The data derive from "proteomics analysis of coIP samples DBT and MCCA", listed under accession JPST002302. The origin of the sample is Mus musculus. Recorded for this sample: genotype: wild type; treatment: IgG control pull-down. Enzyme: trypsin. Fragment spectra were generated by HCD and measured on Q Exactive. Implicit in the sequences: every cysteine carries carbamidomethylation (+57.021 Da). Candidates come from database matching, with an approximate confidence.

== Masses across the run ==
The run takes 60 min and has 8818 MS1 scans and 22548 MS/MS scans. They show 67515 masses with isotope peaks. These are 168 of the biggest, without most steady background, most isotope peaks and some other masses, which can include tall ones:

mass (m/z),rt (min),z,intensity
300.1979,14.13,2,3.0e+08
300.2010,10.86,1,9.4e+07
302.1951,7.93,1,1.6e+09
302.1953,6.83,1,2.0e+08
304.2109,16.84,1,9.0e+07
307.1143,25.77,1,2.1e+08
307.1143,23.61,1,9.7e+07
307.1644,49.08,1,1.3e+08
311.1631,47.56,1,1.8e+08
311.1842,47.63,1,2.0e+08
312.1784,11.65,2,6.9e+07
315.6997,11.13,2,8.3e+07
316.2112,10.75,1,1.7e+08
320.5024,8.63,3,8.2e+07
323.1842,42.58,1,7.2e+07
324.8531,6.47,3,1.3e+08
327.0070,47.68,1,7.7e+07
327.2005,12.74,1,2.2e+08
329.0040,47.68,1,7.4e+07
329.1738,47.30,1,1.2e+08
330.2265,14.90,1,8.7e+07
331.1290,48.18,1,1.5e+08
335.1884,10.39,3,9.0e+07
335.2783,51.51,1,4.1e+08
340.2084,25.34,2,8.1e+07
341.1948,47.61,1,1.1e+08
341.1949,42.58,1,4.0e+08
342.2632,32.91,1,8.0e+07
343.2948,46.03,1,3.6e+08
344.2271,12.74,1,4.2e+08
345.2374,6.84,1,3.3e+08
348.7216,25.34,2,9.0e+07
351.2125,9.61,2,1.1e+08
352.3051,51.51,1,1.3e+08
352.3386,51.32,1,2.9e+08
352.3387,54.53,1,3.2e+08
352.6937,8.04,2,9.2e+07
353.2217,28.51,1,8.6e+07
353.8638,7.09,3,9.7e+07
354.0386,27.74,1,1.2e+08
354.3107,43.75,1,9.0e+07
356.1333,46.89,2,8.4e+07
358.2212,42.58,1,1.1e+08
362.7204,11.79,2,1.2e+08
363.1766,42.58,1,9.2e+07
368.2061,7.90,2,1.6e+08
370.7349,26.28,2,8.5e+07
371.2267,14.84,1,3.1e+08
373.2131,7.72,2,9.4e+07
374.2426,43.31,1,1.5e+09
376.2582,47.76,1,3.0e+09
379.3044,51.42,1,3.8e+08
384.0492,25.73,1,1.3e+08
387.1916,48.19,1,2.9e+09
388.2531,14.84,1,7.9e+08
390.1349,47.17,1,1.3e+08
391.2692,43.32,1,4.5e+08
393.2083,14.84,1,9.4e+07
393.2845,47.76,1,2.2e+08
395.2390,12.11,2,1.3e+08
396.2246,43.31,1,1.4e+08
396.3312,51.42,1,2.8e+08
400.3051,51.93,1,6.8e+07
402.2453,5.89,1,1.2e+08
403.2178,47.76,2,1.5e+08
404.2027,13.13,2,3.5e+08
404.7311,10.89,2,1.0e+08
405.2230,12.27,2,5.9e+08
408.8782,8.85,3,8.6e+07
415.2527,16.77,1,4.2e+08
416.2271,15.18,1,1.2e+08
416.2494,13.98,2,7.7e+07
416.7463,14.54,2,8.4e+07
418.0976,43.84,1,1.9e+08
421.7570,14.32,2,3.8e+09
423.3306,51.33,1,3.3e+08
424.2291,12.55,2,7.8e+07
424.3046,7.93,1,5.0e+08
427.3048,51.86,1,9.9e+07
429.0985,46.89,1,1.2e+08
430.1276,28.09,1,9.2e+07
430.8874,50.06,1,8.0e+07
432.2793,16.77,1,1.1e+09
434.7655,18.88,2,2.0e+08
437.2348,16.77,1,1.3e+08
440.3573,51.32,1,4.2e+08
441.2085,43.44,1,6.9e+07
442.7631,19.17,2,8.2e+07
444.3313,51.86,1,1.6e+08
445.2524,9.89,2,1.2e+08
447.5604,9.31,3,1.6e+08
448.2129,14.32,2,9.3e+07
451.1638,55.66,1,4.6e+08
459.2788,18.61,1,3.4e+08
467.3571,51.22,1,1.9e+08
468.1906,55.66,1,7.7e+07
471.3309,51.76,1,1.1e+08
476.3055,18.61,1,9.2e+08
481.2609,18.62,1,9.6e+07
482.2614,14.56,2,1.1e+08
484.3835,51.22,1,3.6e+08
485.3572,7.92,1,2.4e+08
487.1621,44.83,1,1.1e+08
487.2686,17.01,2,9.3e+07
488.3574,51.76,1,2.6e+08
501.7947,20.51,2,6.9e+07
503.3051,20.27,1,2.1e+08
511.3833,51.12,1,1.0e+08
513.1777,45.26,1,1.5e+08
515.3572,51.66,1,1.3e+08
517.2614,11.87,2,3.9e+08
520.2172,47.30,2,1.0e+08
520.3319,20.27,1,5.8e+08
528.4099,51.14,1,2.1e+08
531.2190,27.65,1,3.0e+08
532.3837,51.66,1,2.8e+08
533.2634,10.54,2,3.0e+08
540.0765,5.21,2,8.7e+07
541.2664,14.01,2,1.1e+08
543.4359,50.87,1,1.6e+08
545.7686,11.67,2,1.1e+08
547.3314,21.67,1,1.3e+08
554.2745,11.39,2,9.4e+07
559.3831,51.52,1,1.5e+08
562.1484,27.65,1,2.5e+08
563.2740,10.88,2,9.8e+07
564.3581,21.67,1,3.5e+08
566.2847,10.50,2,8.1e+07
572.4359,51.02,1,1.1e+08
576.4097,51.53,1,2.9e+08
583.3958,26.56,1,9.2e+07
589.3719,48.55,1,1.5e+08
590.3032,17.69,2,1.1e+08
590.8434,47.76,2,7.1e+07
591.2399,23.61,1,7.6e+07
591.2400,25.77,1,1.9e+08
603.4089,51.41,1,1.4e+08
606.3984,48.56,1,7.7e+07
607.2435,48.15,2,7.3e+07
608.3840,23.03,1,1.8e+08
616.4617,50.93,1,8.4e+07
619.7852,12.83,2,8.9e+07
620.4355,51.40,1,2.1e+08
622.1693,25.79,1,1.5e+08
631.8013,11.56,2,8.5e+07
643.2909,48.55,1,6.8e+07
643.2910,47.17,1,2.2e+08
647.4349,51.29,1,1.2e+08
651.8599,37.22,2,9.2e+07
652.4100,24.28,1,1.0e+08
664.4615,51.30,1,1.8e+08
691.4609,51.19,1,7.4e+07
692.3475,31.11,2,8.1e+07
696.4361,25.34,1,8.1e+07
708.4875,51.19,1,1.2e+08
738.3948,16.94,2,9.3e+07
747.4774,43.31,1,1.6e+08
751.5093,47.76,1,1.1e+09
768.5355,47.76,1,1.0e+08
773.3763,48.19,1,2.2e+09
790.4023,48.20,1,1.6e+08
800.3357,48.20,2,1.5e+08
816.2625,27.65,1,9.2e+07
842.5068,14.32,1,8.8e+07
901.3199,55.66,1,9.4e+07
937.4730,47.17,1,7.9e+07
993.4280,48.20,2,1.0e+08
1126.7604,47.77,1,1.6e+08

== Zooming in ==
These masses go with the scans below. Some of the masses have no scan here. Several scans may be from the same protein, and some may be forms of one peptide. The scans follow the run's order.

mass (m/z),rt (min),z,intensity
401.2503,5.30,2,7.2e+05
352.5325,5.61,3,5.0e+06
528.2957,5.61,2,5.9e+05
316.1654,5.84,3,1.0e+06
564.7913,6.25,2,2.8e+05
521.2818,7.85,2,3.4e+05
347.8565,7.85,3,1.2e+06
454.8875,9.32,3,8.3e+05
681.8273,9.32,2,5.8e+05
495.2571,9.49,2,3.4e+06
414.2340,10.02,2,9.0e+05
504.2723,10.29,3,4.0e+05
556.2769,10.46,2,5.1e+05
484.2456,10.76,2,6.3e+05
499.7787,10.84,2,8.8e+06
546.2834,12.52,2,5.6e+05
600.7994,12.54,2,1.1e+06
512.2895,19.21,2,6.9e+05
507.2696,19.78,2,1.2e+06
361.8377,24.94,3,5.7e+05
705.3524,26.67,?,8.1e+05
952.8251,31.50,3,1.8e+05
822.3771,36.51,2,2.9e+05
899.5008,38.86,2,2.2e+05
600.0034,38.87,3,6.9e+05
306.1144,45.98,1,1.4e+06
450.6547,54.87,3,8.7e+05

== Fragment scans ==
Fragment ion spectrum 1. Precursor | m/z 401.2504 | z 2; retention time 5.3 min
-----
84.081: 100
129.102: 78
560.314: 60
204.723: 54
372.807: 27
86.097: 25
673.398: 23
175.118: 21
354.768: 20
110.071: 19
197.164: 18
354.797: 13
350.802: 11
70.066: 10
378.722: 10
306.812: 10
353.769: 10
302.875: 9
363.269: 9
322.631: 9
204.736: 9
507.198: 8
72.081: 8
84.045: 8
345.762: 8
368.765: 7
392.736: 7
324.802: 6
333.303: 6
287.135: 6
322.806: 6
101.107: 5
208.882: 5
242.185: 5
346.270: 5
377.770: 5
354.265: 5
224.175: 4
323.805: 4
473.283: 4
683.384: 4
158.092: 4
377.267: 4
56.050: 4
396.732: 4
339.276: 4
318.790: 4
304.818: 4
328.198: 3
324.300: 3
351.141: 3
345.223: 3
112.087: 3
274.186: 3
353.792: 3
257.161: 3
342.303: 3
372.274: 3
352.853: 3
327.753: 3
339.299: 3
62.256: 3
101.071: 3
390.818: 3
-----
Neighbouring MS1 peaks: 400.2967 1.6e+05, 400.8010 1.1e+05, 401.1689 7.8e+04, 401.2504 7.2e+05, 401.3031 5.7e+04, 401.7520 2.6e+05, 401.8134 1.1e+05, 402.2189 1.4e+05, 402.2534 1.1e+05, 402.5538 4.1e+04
Best candidate: KISQAVR
Assignment confidence: secure, 99%
Protein: Trinucleotide repeat-containing gene 6B protein (Tnrc6b, Q8BKI2)
What each peak is:
175.118	y(1)
274.186	y(2)
345.223	y(3)
473.283	y(4)
560.314	y(5)
673.398	y(6)
242.185	b(2)
158.092	y(1)-NH3
257.161	y(2)-NH3
328.198	y(3)-NH3
224.175	b(2)-H2O
101.107	a(1)
392.736	parent-NH3++
287.135	int(SQA)
72.081	V immonium
84.045	Q-NH3 immonium
84.081	K-NH3 immonium
86.097	L/I immonium
101.071	Q immonium
112.087	R-NH3 immonium

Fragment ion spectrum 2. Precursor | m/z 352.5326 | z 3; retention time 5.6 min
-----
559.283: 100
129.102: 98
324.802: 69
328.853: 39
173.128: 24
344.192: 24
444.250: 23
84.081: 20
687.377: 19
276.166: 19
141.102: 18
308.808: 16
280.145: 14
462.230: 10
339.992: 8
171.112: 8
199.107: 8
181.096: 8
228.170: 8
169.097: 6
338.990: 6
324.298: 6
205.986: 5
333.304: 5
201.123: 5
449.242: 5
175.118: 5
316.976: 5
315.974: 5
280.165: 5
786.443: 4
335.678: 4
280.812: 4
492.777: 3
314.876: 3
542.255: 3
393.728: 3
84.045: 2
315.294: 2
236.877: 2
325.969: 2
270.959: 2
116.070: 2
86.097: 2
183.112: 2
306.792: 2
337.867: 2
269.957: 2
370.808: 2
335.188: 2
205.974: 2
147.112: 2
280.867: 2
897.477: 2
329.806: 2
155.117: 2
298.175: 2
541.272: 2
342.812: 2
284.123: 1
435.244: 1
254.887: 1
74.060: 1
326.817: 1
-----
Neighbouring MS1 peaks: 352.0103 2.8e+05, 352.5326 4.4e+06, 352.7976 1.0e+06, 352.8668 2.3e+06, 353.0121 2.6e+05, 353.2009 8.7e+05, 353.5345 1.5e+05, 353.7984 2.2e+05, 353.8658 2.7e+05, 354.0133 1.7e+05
Best candidate: APTVKPGETR
Assignment confidence: secure, 99%
Protein: Titin (Ttn, A2ASS6)
What each peak is:
175.118	y(1)
276.166	y(2)
462.230	y(4)
559.283	y(5)
280.145	y(5)++
687.377	y(6)
344.192	y(6)++
786.443	y(7)
393.728	y(7)++
444.250	y(8)++
492.777	y(9)++
328.853	y(9)+++
169.097	b(2)
541.272	y(5)-H2O
542.255	y(5)-NH3
335.188	y(6)-H2O++
335.678	y(6)-NH3++
435.244	y(8)-H2O++
141.102	a(2)
280.165	int(PTV-H2O)
284.123	int(PGE)
298.175	int(PTV)
74.060	T immonium
84.045	E-H2O immonium
84.081	K-NH3 immonium

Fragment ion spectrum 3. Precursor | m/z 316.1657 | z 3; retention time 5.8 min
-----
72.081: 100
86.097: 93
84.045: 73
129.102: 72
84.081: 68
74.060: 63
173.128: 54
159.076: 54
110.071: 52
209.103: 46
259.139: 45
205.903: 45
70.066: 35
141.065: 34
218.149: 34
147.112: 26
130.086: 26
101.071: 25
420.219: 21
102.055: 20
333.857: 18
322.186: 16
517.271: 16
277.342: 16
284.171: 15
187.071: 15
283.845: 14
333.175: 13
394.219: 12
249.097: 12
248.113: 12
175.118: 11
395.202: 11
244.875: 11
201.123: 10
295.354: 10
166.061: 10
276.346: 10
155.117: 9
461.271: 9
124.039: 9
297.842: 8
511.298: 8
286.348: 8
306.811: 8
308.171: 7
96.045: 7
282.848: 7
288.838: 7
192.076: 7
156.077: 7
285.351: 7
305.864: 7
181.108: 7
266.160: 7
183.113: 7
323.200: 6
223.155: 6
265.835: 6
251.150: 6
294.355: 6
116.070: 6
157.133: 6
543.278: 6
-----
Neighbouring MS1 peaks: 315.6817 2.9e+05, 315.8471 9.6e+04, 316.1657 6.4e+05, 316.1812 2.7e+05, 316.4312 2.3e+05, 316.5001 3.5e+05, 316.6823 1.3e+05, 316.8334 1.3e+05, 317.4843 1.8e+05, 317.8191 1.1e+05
Best candidate: DQEIAATAK
Assignment confidence: uncertain, 50%
Protein: TBC1 domain family member 31 (Tbc1d31, Q6NXY1), if the peptide is right
What each peak is:
147.112	y(1)
74.060	y(1)++
218.149	y(2)
461.271	y(5)
129.102	y(1)-H2O
130.086	y(1)-NH3
201.123	y(2)-NH3
84.045	E-H2O immonium
84.081	K-NH3 immonium
86.097	L/I immonium
101.071	Q immonium
102.055	E immonium

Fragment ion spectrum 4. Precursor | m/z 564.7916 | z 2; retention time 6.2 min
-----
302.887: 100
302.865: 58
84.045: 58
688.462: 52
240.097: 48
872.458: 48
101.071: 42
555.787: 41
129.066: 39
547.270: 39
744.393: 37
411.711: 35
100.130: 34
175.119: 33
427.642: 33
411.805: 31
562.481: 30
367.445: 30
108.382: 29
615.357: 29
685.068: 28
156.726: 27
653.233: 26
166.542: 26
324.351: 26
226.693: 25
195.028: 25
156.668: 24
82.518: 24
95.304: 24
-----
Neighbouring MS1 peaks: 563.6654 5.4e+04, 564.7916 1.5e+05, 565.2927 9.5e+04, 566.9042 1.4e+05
Best candidate: QQQEQQLAR
Assignment confidence: secure, 99%
Protein: Trinucleotide repeat-containing gene 6B protein (Tnrc6b, Q8BKI2)
What each peak is:
175.119	y(1)
615.357	y(5)
744.393	y(6)
872.458	y(7)
240.097	b(2)-NH3
101.071	a(1)
555.787	parent-H2O++
84.045	E-H2O immonium

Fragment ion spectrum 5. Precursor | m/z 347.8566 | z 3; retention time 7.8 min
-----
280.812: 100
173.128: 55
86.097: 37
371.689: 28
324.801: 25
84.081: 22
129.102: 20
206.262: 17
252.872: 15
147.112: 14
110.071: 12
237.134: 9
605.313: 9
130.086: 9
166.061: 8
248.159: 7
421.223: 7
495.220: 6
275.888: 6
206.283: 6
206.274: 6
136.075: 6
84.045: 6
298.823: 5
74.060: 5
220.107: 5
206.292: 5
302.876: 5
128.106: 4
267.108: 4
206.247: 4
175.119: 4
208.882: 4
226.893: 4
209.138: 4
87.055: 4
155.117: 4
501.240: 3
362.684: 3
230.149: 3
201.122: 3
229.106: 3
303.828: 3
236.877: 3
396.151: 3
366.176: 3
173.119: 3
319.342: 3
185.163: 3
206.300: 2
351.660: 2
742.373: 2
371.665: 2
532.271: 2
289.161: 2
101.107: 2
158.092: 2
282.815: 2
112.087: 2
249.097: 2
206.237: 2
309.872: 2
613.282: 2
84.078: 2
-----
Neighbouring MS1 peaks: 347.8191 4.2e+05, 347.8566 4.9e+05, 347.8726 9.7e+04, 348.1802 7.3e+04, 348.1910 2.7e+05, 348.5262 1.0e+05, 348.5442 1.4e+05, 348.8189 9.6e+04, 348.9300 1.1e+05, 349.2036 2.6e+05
Best candidate: SIVHEEVTK
Assignment confidence: secure, 99%
Protein: Titin (Ttn, A2ASS6)
What each peak is:
147.112	y(1)
74.060	y(1)++
248.159	y(2)
605.313	y(5)
742.373	y(6)
371.689	y(6)++
421.223	y(7)++
201.122	b(2)
129.102	y(1)-H2O
130.086	y(1)-NH3
230.149	y(2)-H2O
362.684	y(6)-H2O++
173.128	a(2)
366.176	int(VHE)
396.151	int(HEE)
495.220	int(VHEE)
84.045	E-H2O immonium
84.081	K-NH3 immonium
86.097	L/I immonium
101.107	K immonium
110.071	H immonium

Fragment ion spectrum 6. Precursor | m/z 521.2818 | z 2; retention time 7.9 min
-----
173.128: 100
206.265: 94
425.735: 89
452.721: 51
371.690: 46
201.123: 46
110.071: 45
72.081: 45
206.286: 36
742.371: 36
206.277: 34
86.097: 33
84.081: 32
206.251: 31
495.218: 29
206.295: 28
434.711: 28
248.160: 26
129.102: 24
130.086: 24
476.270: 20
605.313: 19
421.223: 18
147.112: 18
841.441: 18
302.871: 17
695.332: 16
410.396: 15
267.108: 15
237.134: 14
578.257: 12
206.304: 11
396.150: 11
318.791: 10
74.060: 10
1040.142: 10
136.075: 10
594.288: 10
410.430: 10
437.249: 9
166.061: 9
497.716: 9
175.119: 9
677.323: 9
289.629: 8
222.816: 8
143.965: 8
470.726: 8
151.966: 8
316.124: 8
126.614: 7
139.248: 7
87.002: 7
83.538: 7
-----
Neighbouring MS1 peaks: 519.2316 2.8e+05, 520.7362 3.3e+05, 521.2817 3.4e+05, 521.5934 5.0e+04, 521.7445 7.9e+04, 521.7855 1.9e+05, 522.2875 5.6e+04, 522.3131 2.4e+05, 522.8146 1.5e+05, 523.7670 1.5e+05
Same neutral mass as scan 5, in a different charge state and at about the same time. The peaks in common include scan 5's b(2), y(1), y(2), y(5), y(6), y(6)++ and y(7)++.
Best candidate: SIVHEEVTK
Assignment confidence: secure, 99%
Protein: Titin (Ttn, A2ASS6)
What each peak is:
147.112	y(1)
248.160	y(2)
476.270	y(4)
605.313	y(5)
742.371	y(6)
371.690	y(6)++
841.441	y(7)
421.223	y(7)++
201.123	b(2)
437.249	b(4)
695.332	b(6)
129.102	y(1)-H2O
130.086	y(1)-NH3
677.323	b(6)-H2O
173.128	a(2)
237.134	int(VH)
267.108	int(HE)
396.150	int(HEE)
495.218	int(VHEE)
72.081	V immonium
74.060	T immonium
84.081	K-NH3 immonium
86.097	L/I immonium
110.071	H immonium

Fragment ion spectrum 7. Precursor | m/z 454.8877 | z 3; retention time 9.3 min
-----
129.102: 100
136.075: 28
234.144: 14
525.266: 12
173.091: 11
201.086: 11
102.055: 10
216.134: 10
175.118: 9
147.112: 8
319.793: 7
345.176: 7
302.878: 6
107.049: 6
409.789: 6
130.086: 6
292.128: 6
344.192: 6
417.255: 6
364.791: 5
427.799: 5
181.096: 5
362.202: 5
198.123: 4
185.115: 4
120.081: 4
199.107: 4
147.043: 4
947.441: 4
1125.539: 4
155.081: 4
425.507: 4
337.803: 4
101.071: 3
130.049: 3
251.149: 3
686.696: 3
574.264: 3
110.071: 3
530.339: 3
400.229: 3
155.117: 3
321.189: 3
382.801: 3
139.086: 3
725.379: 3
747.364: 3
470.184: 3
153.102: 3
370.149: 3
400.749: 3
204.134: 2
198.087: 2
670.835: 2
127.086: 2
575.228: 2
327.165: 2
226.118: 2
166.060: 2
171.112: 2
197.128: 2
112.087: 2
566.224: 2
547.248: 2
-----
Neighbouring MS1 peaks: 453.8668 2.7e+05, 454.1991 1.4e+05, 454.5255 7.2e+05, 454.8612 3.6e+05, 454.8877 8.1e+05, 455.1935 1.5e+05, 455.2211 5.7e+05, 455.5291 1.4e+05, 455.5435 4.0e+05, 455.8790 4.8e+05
Best candidate: SKAEAESLYQSK and a sodium ion in place of a proton (+21.982 Da), position not fixed by the fragments
Assignment confidence: probable, 90%
Protein: Keratin, type II cytoskeletal 1 (KRT1, P04264, Homo sapiens) (or a close relative), a common contaminant
What each peak is:
147.112	y(1)
234.144	y(2)
362.202	y(3)
525.266	y(4)
725.379	y(6)
947.441	y(8)
574.264	y(10)++
216.134	b(2)
129.102	y(1)-H2O
130.086	y(1)-NH3
344.192	y(3)-H2O
345.176	y(3)-NH3
173.091	y(3)-NH3++
198.123	b(2)-H2O
199.107	b(2)-NH3
101.071	Q immonium
102.055	E immonium
136.075	Y immonium

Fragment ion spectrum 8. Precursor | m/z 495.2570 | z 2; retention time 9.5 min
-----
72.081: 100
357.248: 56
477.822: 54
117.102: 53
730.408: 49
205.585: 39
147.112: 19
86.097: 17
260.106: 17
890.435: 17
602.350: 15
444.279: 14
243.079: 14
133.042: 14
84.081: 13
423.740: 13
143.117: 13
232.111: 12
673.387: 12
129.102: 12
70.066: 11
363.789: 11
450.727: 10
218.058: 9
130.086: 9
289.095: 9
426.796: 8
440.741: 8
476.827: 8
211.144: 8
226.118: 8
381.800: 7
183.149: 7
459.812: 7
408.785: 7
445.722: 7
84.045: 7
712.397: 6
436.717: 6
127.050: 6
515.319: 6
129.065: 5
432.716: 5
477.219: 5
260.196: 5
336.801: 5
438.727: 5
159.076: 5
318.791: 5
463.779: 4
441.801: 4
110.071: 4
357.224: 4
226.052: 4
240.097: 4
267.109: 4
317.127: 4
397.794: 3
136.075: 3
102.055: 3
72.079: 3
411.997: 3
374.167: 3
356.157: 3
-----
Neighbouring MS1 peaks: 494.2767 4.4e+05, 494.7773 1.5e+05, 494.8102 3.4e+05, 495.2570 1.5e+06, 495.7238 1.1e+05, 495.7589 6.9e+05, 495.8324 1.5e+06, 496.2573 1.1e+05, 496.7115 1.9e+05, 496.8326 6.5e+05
Best candidate: VCGASASPLK
Assignment confidence: secure, 99%
Protein: Myomesin 2 (Myom2, Q14BI5)
What each peak is:
147.112	y(1)
260.196	y(2)
357.248	y(3)
444.279	y(4)
515.319	y(5)
602.350	y(6)
673.387	y(7)
730.408	y(8)
890.435	y(9)
445.722	y(9)++
260.106	b(2)
317.127	b(3)
129.102	y(1)-H2O
130.086	y(1)-NH3
712.397	y(8)-H2O
436.717	y(9)-H2O++
232.111	a(2)
129.065	int(GA)
159.076	int(AS)
183.149	int(PL-CO)
211.144	int(PL)
218.058	int(CG)
289.095	int(CGA)
70.066	P immonium
72.081	V immonium
84.081	K-NH3 immonium
86.097	L/I immonium
133.042	C(cam) immonium

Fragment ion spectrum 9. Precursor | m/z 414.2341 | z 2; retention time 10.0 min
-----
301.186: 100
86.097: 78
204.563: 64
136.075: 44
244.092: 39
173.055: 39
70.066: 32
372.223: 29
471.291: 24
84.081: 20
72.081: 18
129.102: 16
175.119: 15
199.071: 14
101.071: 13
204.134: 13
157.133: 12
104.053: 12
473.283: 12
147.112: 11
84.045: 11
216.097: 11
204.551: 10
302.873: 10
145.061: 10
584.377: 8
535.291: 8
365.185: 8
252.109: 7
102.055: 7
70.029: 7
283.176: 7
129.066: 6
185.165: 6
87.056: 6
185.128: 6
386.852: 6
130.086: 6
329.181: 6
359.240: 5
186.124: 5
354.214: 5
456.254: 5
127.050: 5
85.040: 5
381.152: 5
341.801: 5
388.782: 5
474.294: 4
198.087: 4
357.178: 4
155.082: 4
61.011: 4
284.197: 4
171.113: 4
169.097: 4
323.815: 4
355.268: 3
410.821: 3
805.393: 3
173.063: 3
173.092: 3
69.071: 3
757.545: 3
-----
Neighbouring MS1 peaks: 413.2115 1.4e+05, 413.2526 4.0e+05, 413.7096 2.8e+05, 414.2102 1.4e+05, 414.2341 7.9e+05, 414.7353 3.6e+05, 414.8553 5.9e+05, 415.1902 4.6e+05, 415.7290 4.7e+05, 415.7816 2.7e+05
Best candidate: N(+0.98)GAIVAPGK
Assignment confidence: secure, 98%
Protein: Trinucleotide repeat-containing gene 6B protein (Tnrc6b, Q8BKI2)
What each peak is:
147.112	y(1)
204.134	y(2)
301.186	y(3)
372.223	y(4)
471.291	y(5)
584.377	y(6)
173.055	b(2)
244.092	b(3)
357.178	b(4)
129.102	y(1)-H2O
130.086	y(1)-NH3
186.124	y(2)-H2O
283.176	y(3)-H2O
354.214	y(4)-H2O
145.061	a(2)
216.097	a(3)
329.181	a(4)
101.071	int(GA-CO)
129.066	int(GA)
155.082	int(PG)
157.133	int(AI-CO)
169.097	int(AP)
171.113	int(VA)
185.128	int(AI)
284.197	int(AIV)
70.066	P immonium
72.081	V immonium
84.081	K-NH3 immonium
86.097	L/I immonium

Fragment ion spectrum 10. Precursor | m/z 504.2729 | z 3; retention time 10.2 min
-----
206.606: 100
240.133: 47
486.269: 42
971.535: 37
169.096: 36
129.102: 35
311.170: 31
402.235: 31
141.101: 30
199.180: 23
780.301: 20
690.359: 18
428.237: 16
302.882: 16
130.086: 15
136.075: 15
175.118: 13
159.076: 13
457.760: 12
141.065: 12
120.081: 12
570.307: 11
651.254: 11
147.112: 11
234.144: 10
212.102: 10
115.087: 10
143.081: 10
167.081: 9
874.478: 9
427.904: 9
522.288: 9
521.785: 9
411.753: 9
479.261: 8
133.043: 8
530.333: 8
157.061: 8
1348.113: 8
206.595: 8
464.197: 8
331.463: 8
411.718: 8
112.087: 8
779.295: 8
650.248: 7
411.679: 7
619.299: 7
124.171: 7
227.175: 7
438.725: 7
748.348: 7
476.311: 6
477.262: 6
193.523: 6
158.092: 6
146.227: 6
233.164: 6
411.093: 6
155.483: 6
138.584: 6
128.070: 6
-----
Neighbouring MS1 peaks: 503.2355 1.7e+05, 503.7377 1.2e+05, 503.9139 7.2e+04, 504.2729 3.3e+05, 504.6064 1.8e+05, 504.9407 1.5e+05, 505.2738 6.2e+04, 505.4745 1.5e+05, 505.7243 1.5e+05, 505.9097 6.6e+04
Best candidate: ASAPAAAPALCKPASK
Assignment confidence: secure, 99%
Protein: Trinucleotide repeat-containing gene 6C protein (Tnrc6c, Q3UHC0)
What each peak is:
147.112	y(1)
234.144	y(2)
402.235	y(4)
530.333	y(5)
690.359	y(6)
874.478	y(8)
971.535	y(9)
486.269	y(9)++
521.785	y(10)++
427.904	y(13)+++
159.076	b(2)
129.102	y(1)-H2O
130.086	y(1)-NH3
477.262	y(9)-H2O++
141.065	b(2)-H2O
212.102	b(3)-H2O
240.133	int(APA)
311.170	int(APAA)
479.261	int(PAAAPA)
570.307	int(PALCK)
133.043	C(cam) immonium
522.288	y(10)++ 13C

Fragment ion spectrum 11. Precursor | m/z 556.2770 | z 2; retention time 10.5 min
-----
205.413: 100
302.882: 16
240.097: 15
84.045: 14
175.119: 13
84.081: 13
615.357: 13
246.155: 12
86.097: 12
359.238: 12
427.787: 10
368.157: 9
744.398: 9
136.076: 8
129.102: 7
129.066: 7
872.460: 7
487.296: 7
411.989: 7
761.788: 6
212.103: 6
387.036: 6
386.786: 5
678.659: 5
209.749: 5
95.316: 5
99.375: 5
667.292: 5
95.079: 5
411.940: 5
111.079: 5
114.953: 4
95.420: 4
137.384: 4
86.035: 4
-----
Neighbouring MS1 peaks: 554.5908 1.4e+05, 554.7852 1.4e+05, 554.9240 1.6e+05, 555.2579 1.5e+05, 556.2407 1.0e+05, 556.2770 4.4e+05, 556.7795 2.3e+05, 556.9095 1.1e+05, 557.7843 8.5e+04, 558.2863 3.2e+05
Compared with scan 4, this peptide measures about 17.03 Da lighter. The peaks in common include scan 4's y(1), y(5), y(6) and y(7).
Best candidate: (-17.03)-QQQEQQLAR
Assignment confidence: secure, 99%
Protein: Trinucleotide repeat-containing gene 6B protein (Tnrc6b, Q8BKI2)
What each peak is:
175.119	y(1)
246.155	y(2)
359.238	y(3)
487.296	y(4)
615.357	y(5)
744.398	y(6)
872.460	y(7)
240.097	b(2)
368.157	b(3)
84.045	a(1)
212.103	a(2)
86.097	L/I immonium

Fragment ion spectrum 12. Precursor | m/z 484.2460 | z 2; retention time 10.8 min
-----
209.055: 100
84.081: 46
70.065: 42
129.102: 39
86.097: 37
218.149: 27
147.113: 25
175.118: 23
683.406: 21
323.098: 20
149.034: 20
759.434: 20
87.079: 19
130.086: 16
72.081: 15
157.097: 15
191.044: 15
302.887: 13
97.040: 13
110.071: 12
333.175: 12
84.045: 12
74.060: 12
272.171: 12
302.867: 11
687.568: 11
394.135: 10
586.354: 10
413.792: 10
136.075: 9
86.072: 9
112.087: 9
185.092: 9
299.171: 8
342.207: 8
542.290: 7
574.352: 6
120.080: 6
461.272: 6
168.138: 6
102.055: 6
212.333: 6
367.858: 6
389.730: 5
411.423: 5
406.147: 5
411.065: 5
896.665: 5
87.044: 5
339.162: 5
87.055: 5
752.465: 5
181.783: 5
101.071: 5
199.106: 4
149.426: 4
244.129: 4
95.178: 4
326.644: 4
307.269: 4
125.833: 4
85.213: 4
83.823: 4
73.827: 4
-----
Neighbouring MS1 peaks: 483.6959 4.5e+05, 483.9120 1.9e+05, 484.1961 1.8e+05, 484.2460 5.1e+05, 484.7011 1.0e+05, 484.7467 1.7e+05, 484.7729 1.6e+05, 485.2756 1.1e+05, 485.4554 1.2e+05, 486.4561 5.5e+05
Best candidate: GENALKDAK with a sodium ion in place of a proton (+21.982 Da); the site is not settled
Assignment confidence: probable, 90%
Protein: Keratin, type II cytoskeletal 1 (KRT1, P04264, Homo sapiens) (or a close relative), a common contaminant
What each peak is:
147.113	y(1)
218.149	y(2)
333.175	y(3)
461.272	y(4)
574.352	y(5)
759.434	y(7)
209.055	b(2)
323.098	b(3)
394.135	b(4)
129.102	y(1)-H2O
130.086	y(1)-NH3
191.044	b(2)-H2O
299.171	int(NAL)
84.081	K-NH3 immonium
86.097	L/I immonium
87.055	N immonium

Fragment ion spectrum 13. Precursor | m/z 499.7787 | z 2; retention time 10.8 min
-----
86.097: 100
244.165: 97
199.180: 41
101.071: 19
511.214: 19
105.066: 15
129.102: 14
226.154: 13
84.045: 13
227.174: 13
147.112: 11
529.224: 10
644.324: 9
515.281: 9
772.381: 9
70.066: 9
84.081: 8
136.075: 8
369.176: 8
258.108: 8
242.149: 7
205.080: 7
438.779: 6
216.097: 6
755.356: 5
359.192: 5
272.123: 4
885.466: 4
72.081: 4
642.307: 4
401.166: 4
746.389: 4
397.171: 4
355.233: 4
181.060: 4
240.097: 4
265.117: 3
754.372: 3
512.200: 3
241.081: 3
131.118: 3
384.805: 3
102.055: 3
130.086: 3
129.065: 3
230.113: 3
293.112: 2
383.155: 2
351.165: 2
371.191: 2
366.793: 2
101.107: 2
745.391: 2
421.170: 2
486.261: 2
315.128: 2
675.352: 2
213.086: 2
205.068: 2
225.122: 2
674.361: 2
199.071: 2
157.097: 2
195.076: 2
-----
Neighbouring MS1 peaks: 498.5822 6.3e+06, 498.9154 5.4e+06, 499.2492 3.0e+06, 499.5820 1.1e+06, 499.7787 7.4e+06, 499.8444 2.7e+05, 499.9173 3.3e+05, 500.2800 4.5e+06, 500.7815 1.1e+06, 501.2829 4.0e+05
Best candidate: ILQEGVDPK
Assignment confidence: secure, 99%
Protein: Trifunctional enzyme subunit alpha, mitochondrial (Hadha, Q8BMS1)
What each peak is:
147.112	y(1)
244.165	y(2)
359.192	y(3)
515.281	y(5)
644.324	y(6)
772.381	y(7)
885.466	y(8)
227.174	b(2)
355.233	b(3)
129.102	y(1)-H2O
130.086	y(1)-NH3
226.154	y(2)-H2O
754.372	y(7)-H2O
755.356	y(7)-NH3
199.180	a(2)
157.097	int(GV)
213.086	int(DP)
230.113	int(QE-CO)
240.097	int(QE-H2O)
242.149	int(LQ)
258.108	int(QE)
272.123	int(GVD)
315.128	int(QEG)
369.176	int(GVDP)
371.191	int(LQE)
401.166	int(EGVD)
70.066	P immonium
72.081	V immonium
84.045	E-H2O immonium
84.081	K-NH3 immonium
86.097	L/I immonium
101.071	Q immonium
101.107	K immonium
102.055	E immonium

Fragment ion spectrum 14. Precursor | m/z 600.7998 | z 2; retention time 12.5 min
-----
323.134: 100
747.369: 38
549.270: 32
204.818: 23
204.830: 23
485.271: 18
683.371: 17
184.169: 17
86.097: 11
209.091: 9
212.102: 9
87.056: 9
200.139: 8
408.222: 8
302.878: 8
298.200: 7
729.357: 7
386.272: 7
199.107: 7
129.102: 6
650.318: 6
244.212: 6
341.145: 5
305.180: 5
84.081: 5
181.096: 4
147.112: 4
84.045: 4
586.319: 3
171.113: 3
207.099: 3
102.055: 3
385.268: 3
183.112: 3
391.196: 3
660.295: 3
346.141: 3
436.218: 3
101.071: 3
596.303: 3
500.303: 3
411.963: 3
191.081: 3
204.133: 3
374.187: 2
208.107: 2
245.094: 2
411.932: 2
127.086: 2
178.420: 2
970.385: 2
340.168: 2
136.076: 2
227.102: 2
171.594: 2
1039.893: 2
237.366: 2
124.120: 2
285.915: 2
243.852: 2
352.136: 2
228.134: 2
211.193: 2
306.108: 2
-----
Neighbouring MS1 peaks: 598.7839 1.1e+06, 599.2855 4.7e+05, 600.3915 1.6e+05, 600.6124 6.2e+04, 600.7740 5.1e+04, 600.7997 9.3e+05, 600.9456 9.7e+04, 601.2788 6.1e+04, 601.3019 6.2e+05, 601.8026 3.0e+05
Best candidate: EPNLPTPM(+15.99)TGK
Assignment confidence: secure, 99%
Protein: Trinucleotide repeat-containing gene 6B protein (Tnrc6b, Q8BKI2)
What each peak is:
147.112	y(1)
204.133	y(2)
305.180	y(3)
549.270	y(5)
650.318	y(6)
747.369	y(7)
374.187	y(7)++
227.102	b(2)
341.145	b(3)
129.102	y(1)-H2O
485.271	y(5)-CH4SO
586.319	y(6)-CH4SO
683.371	y(7)-CH4SO
729.357	y(7)-H2O
209.091	b(2)-H2O
323.134	b(3)-H2O
436.218	b(4)-H2O
102.055	a(1)
199.107	a(2)
200.139	int(NL-CO)
212.102	int(PN)
228.134	int(NL)
245.094	int(PM(+15.99))
346.141	int(TPM(+15.99))
84.045	E-H2O immonium
84.081	K-NH3 immonium
86.097	L/I immonium
87.056	N immonium

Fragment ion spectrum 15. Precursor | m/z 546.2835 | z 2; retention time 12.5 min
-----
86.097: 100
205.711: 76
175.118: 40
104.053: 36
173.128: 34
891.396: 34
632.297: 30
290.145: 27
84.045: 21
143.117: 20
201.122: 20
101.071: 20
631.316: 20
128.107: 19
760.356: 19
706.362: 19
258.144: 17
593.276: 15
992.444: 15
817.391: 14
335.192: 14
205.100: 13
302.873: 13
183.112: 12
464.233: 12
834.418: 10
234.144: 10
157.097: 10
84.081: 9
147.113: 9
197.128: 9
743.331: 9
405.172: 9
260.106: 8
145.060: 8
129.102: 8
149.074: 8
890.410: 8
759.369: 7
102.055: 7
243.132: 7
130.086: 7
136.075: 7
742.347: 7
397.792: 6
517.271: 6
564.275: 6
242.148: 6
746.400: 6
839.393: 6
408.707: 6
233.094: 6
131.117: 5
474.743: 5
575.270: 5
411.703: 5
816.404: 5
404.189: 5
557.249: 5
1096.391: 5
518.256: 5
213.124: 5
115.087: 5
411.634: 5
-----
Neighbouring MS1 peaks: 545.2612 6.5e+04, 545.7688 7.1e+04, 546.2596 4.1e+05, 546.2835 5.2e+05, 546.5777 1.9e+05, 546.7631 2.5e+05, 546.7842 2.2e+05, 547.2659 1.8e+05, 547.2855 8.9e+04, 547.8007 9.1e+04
Best candidate: SGLQLEETSK
Assignment confidence: secure, 99%
Protein: 5-oxoprolinase (Oplah, Q8K010)
What each peak is:
147.113	y(1)
234.144	y(2)
335.192	y(3)
464.233	y(4)
593.276	y(5)
706.362	y(6)
834.418	y(7)
145.060	b(2)
258.144	b(3)
129.102	y(1)-H2O
130.086	y(1)-NH3
575.270	y(5)-H2O
816.404	y(7)-H2O
817.391	y(7)-NH3
408.707	y(7)-H2O++
84.045	E-H2O immonium
84.081	K-NH3 immonium
86.097	L/I immonium
101.071	Q immonium
102.055	E immonium

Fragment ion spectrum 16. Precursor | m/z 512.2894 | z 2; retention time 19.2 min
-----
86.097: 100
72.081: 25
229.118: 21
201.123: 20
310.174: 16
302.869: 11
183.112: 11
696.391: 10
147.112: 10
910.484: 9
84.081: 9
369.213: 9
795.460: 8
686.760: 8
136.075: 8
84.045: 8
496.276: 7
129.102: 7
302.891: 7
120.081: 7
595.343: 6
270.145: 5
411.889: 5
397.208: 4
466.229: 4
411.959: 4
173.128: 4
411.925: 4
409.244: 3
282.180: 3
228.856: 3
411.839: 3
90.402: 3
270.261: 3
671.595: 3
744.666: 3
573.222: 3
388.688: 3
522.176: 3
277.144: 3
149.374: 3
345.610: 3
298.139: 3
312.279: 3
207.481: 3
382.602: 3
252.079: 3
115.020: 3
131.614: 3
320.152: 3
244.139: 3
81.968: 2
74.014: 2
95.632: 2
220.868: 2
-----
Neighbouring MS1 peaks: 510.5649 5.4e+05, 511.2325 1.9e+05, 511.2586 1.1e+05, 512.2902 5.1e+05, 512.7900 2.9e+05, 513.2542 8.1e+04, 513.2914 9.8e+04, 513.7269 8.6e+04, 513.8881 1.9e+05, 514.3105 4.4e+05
Best candidate: IDVTVSVYK
Assignment confidence: secure, 99%
Protein: Myomesin 2 (Myom2, Q14BI5)
What each peak is:
147.112	y(1)
310.174	y(2)
409.244	y(3)
496.276	y(4)
595.343	y(5)
696.391	y(6)
795.460	y(7)
910.484	y(8)
229.118	b(2)
129.102	y(1)-H2O
201.123	a(2)
72.081	V immonium
84.081	K-NH3 immonium
86.097	L/I immonium
136.075	Y immonium

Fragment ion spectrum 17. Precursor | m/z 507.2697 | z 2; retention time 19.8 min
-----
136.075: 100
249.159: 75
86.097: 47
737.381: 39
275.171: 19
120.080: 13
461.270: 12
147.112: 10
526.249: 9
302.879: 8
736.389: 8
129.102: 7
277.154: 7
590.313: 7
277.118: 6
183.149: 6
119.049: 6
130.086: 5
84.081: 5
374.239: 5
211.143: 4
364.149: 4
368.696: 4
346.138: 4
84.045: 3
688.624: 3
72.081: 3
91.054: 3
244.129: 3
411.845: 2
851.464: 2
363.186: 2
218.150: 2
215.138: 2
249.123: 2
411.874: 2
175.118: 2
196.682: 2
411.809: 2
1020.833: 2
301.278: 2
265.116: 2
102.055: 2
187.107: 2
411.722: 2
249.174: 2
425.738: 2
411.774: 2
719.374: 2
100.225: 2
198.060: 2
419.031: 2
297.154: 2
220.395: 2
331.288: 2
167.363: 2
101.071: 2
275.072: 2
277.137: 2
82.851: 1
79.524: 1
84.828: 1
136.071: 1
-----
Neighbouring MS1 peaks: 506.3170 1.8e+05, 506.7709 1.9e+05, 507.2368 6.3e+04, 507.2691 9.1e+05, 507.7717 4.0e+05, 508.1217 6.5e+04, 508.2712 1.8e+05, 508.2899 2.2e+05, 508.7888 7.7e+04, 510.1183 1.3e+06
Best candidate: YIFESVGAK
Assignment confidence: secure, 99%
Protein: Myosin-binding protein C, cardiac-type (Mybpc3, O70468)
What each peak is:
147.112	y(1)
218.150	y(2)
275.171	y(3)
374.239	y(4)
461.270	y(5)
590.313	y(6)
737.381	y(7)
425.738	y(8)++
277.154	b(2)
129.102	y(1)-H2O
130.086	y(1)-NH3
719.374	y(7)-H2O
249.159	a(2)
187.107	int(SV)
244.129	int(SVG)
249.123	int(FE-CO)
277.118	int(FE)
346.138	int(FES-H2O)
364.149	int(FES)
72.081	V immonium
84.045	E-H2O immonium
84.081	K-NH3 immonium
86.097	L/I immonium
102.055	E immonium
120.080	F immonium
136.075	Y immonium

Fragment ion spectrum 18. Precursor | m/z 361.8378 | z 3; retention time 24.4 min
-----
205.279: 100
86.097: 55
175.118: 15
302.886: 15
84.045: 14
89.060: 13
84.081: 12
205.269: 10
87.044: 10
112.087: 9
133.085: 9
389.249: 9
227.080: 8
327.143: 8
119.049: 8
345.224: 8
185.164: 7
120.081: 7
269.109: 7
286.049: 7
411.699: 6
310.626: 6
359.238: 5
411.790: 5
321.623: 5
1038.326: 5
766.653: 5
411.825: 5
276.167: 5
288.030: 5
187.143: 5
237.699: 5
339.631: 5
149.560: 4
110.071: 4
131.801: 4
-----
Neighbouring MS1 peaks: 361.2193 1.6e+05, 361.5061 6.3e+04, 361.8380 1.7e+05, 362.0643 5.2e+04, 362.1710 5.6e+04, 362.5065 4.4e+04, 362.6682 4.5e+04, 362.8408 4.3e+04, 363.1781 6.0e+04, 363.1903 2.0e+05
Best candidate: none found

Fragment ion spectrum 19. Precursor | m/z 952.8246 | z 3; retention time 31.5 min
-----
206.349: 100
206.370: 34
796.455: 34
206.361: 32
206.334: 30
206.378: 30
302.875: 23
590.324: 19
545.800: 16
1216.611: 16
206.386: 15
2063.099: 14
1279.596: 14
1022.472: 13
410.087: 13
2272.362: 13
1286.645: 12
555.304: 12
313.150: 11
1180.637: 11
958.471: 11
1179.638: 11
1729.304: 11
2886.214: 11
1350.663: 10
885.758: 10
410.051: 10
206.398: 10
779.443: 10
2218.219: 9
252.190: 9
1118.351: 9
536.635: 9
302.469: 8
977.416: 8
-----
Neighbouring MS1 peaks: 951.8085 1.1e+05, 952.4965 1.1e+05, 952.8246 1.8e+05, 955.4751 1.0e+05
Best candidate: LPLSNSALPSQALGGVASGLGM(+15.99)QNLNSSR via the M+1 peak
Assignment confidence: uncertain, 60%
Protein: Trinucleotide repeat-containing gene 6C protein (Tnrc6c, Q3UHC0), if the peptide is right
What each peak is:
1022.472	y(9)
1279.596	y(12)
1350.663	y(13)
796.455	b(8)
1179.638	b(12)
958.471	y(9)-CH4SO
1286.645	y(13)-CH4SO
779.443	b(8)-NH3
1180.637	b(12) 13C

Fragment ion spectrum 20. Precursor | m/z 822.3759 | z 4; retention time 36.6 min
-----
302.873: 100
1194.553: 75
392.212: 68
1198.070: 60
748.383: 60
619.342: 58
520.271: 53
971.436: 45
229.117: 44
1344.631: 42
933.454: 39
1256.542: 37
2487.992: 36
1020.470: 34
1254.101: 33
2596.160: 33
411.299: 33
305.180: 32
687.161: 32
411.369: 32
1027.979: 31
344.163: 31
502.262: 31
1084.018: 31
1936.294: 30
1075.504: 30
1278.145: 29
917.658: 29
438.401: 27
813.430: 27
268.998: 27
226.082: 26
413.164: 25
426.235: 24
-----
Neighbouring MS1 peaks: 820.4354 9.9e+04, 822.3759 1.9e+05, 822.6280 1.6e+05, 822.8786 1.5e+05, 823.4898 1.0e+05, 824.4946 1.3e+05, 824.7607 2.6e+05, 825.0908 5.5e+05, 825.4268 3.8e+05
Best candidate: ENGHKQISGSSTGCLSSPN(+0.98)ASM(+15.99)QSPKHEWK
Assignment confidence: outside chance, 25%
Not ruled out: ENGHKQISGSSTGCLSSPNASM(+15.99)QSPKHEWK via the M+1 peak, outside chance, 15%
Protein: Influenza virus NS1A-binding protein homolog (Ivns1abp, Q920Q8), if the peptide is right
What each peak is (first sequence):
520.271	y(8)++
1344.631	y(11)
226.082	b(2)-H2O
933.454	b(9)-H2O
1020.470	b(10)-H2O

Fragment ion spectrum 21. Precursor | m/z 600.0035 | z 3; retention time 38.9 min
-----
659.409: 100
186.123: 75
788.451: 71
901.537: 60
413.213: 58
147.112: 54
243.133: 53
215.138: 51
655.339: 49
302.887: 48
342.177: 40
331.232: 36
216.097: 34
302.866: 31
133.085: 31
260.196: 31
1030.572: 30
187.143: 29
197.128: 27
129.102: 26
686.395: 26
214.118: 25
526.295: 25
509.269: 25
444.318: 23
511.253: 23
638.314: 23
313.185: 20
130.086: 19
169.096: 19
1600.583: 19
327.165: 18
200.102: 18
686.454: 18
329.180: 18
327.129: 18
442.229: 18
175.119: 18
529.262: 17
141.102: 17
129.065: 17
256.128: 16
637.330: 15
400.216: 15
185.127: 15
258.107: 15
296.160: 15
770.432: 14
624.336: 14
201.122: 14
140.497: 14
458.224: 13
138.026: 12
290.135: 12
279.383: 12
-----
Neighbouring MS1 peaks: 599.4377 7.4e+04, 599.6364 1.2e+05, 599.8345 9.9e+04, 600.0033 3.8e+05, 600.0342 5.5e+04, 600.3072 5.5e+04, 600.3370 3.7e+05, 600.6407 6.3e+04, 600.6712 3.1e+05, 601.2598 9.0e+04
Best candidate: NVQALEIELQ(+0.98)SQLALK
Assignment confidence: secure, 99%
Protein: Keratin, type I cytoskeletal 10 (KRT10, P13645, Homo sapiens) (or a close relative), a common contaminant
What each peak is:
147.112	y(1)
260.196	y(2)
331.232	y(3)
444.318	y(4)
659.409	y(6)
788.451	y(7)
901.537	y(8)
1030.572	y(9)
214.118	b(2)
342.177	b(3)
413.213	b(4)
526.295	b(5)
655.339	b(6)
129.102	y(1)-H2O
130.086	y(1)-NH3
770.432	y(7)-H2O
509.269	b(5)-NH3
637.330	b(6)-H2O
638.314	b(6)-NH3
186.123	a(2)
185.127	int(AL)
200.102	int(QA)
215.138	int(LE-CO)
216.097	int(SQ)
243.133	int(LE)
313.185	int(QAL)
329.180	int(SQL)
400.216	int(SQLA)
442.229	int(QALE)
458.224	int(LQ(+0.98)SQ)

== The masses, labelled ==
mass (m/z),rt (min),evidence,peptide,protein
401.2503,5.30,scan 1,KISQAVR,Tnrc6b
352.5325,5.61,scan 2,APTVKPGETR,Ttn
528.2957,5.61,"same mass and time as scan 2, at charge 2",APTVKPGETR,Ttn
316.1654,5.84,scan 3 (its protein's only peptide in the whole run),DQEIAATAK (uncertain),"Tbc1d31, if the peptide is right (rests on one peptide)"
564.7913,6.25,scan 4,QQQEQQLAR,Tnrc6b
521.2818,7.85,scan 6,SIVHEEVTK,Ttn
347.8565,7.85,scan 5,SIVHEEVTK,Ttn
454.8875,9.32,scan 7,"SKAEAESLYQSK, carrying a sodium ion in place of a proton (+21.982 Da) at an undetermined site","KRT1 of Homo sapiens (or a close relative), a contaminant"
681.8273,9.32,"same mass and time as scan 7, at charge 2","SKAEAESLYQSK plus a sodium ion in place of a proton (+21.982 Da), site not determined","KRT1 of Homo sapiens (or a close relative), a contaminant"
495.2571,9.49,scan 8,VCGASASPLK,Myom2
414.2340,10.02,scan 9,N(+0.98)GAIVAPGK,Tnrc6b
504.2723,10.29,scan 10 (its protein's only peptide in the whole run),ASAPAAAPALCKPASK,Tnrc6c (rests on one peptide)
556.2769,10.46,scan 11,(-17.03)-QQQEQQLAR,Tnrc6b
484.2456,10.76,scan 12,GENALKDAK with a sodium ion in place of a proton (+21.982 Da); the site is not settled,"KRT1 of Homo sapiens (or a close relative), a contaminant"
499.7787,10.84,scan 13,ILQEGVDPK,Hadha
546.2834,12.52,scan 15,SGLQLEETSK,Oplah
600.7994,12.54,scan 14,EPNLPTPM(+15.99)TGK,Tnrc6b
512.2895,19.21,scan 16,IDVTVSVYK,Myom2
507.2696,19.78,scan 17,YIFESVGAK,Mybpc3
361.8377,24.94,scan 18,unassigned,-
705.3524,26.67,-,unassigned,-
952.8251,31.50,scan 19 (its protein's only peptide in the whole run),LPLSNSALPSQALGGVASGLGM(+15.99)QNLNSSR via the M+1 peak (uncertain),"Tnrc6c, if the peptide is right (rests on one peptide)"
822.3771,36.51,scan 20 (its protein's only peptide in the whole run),ENGHKQISGSSTGCLSSPN(+0.98)ASM(+15.99)QSPKHEWK (only a guess),"Ivns1abp, if the peptide is right (rests on one peptide)"
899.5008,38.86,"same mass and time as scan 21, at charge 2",NVQALEIELQ(+0.98)SQLALK,"KRT10 of Homo sapiens (or a close relative), a contaminant"
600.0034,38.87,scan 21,NVQALEIELQ(+0.98)SQLALK,"KRT10 of Homo sapiens (or a close relative), a contaminant"
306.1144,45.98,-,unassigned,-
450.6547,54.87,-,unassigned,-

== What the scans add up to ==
- Scans 1, 4, 9, 11 and 14: 4 peptides of Trinucleotide repeat-containing gene 6B protein (Tnrc6b, Q8BKI2). These scans cover residues 956-966, 1274-1289 and 1396-1404 of its 1810 residues.
- Scans 2, 5 and 6: 2 peptides of Titin (Ttn, A2ASS6). These scans cover residues 862-871 and 34808-34816 of its 35213 residues.
- Scans 7 and 12: 2 peptides of Keratin, type II cytoskeletal 1 (KRT1, P04264, Homo sapiens), a common contaminant. These scans cover residues 365-376 and 433-441 of its 644 residues.
- Scans 8 and 16: 2 peptides of Myomesin 2 (Myom2, Q14BI5). These scans cover residues 1230-1239 and 1429-1437 of its 1463 residues.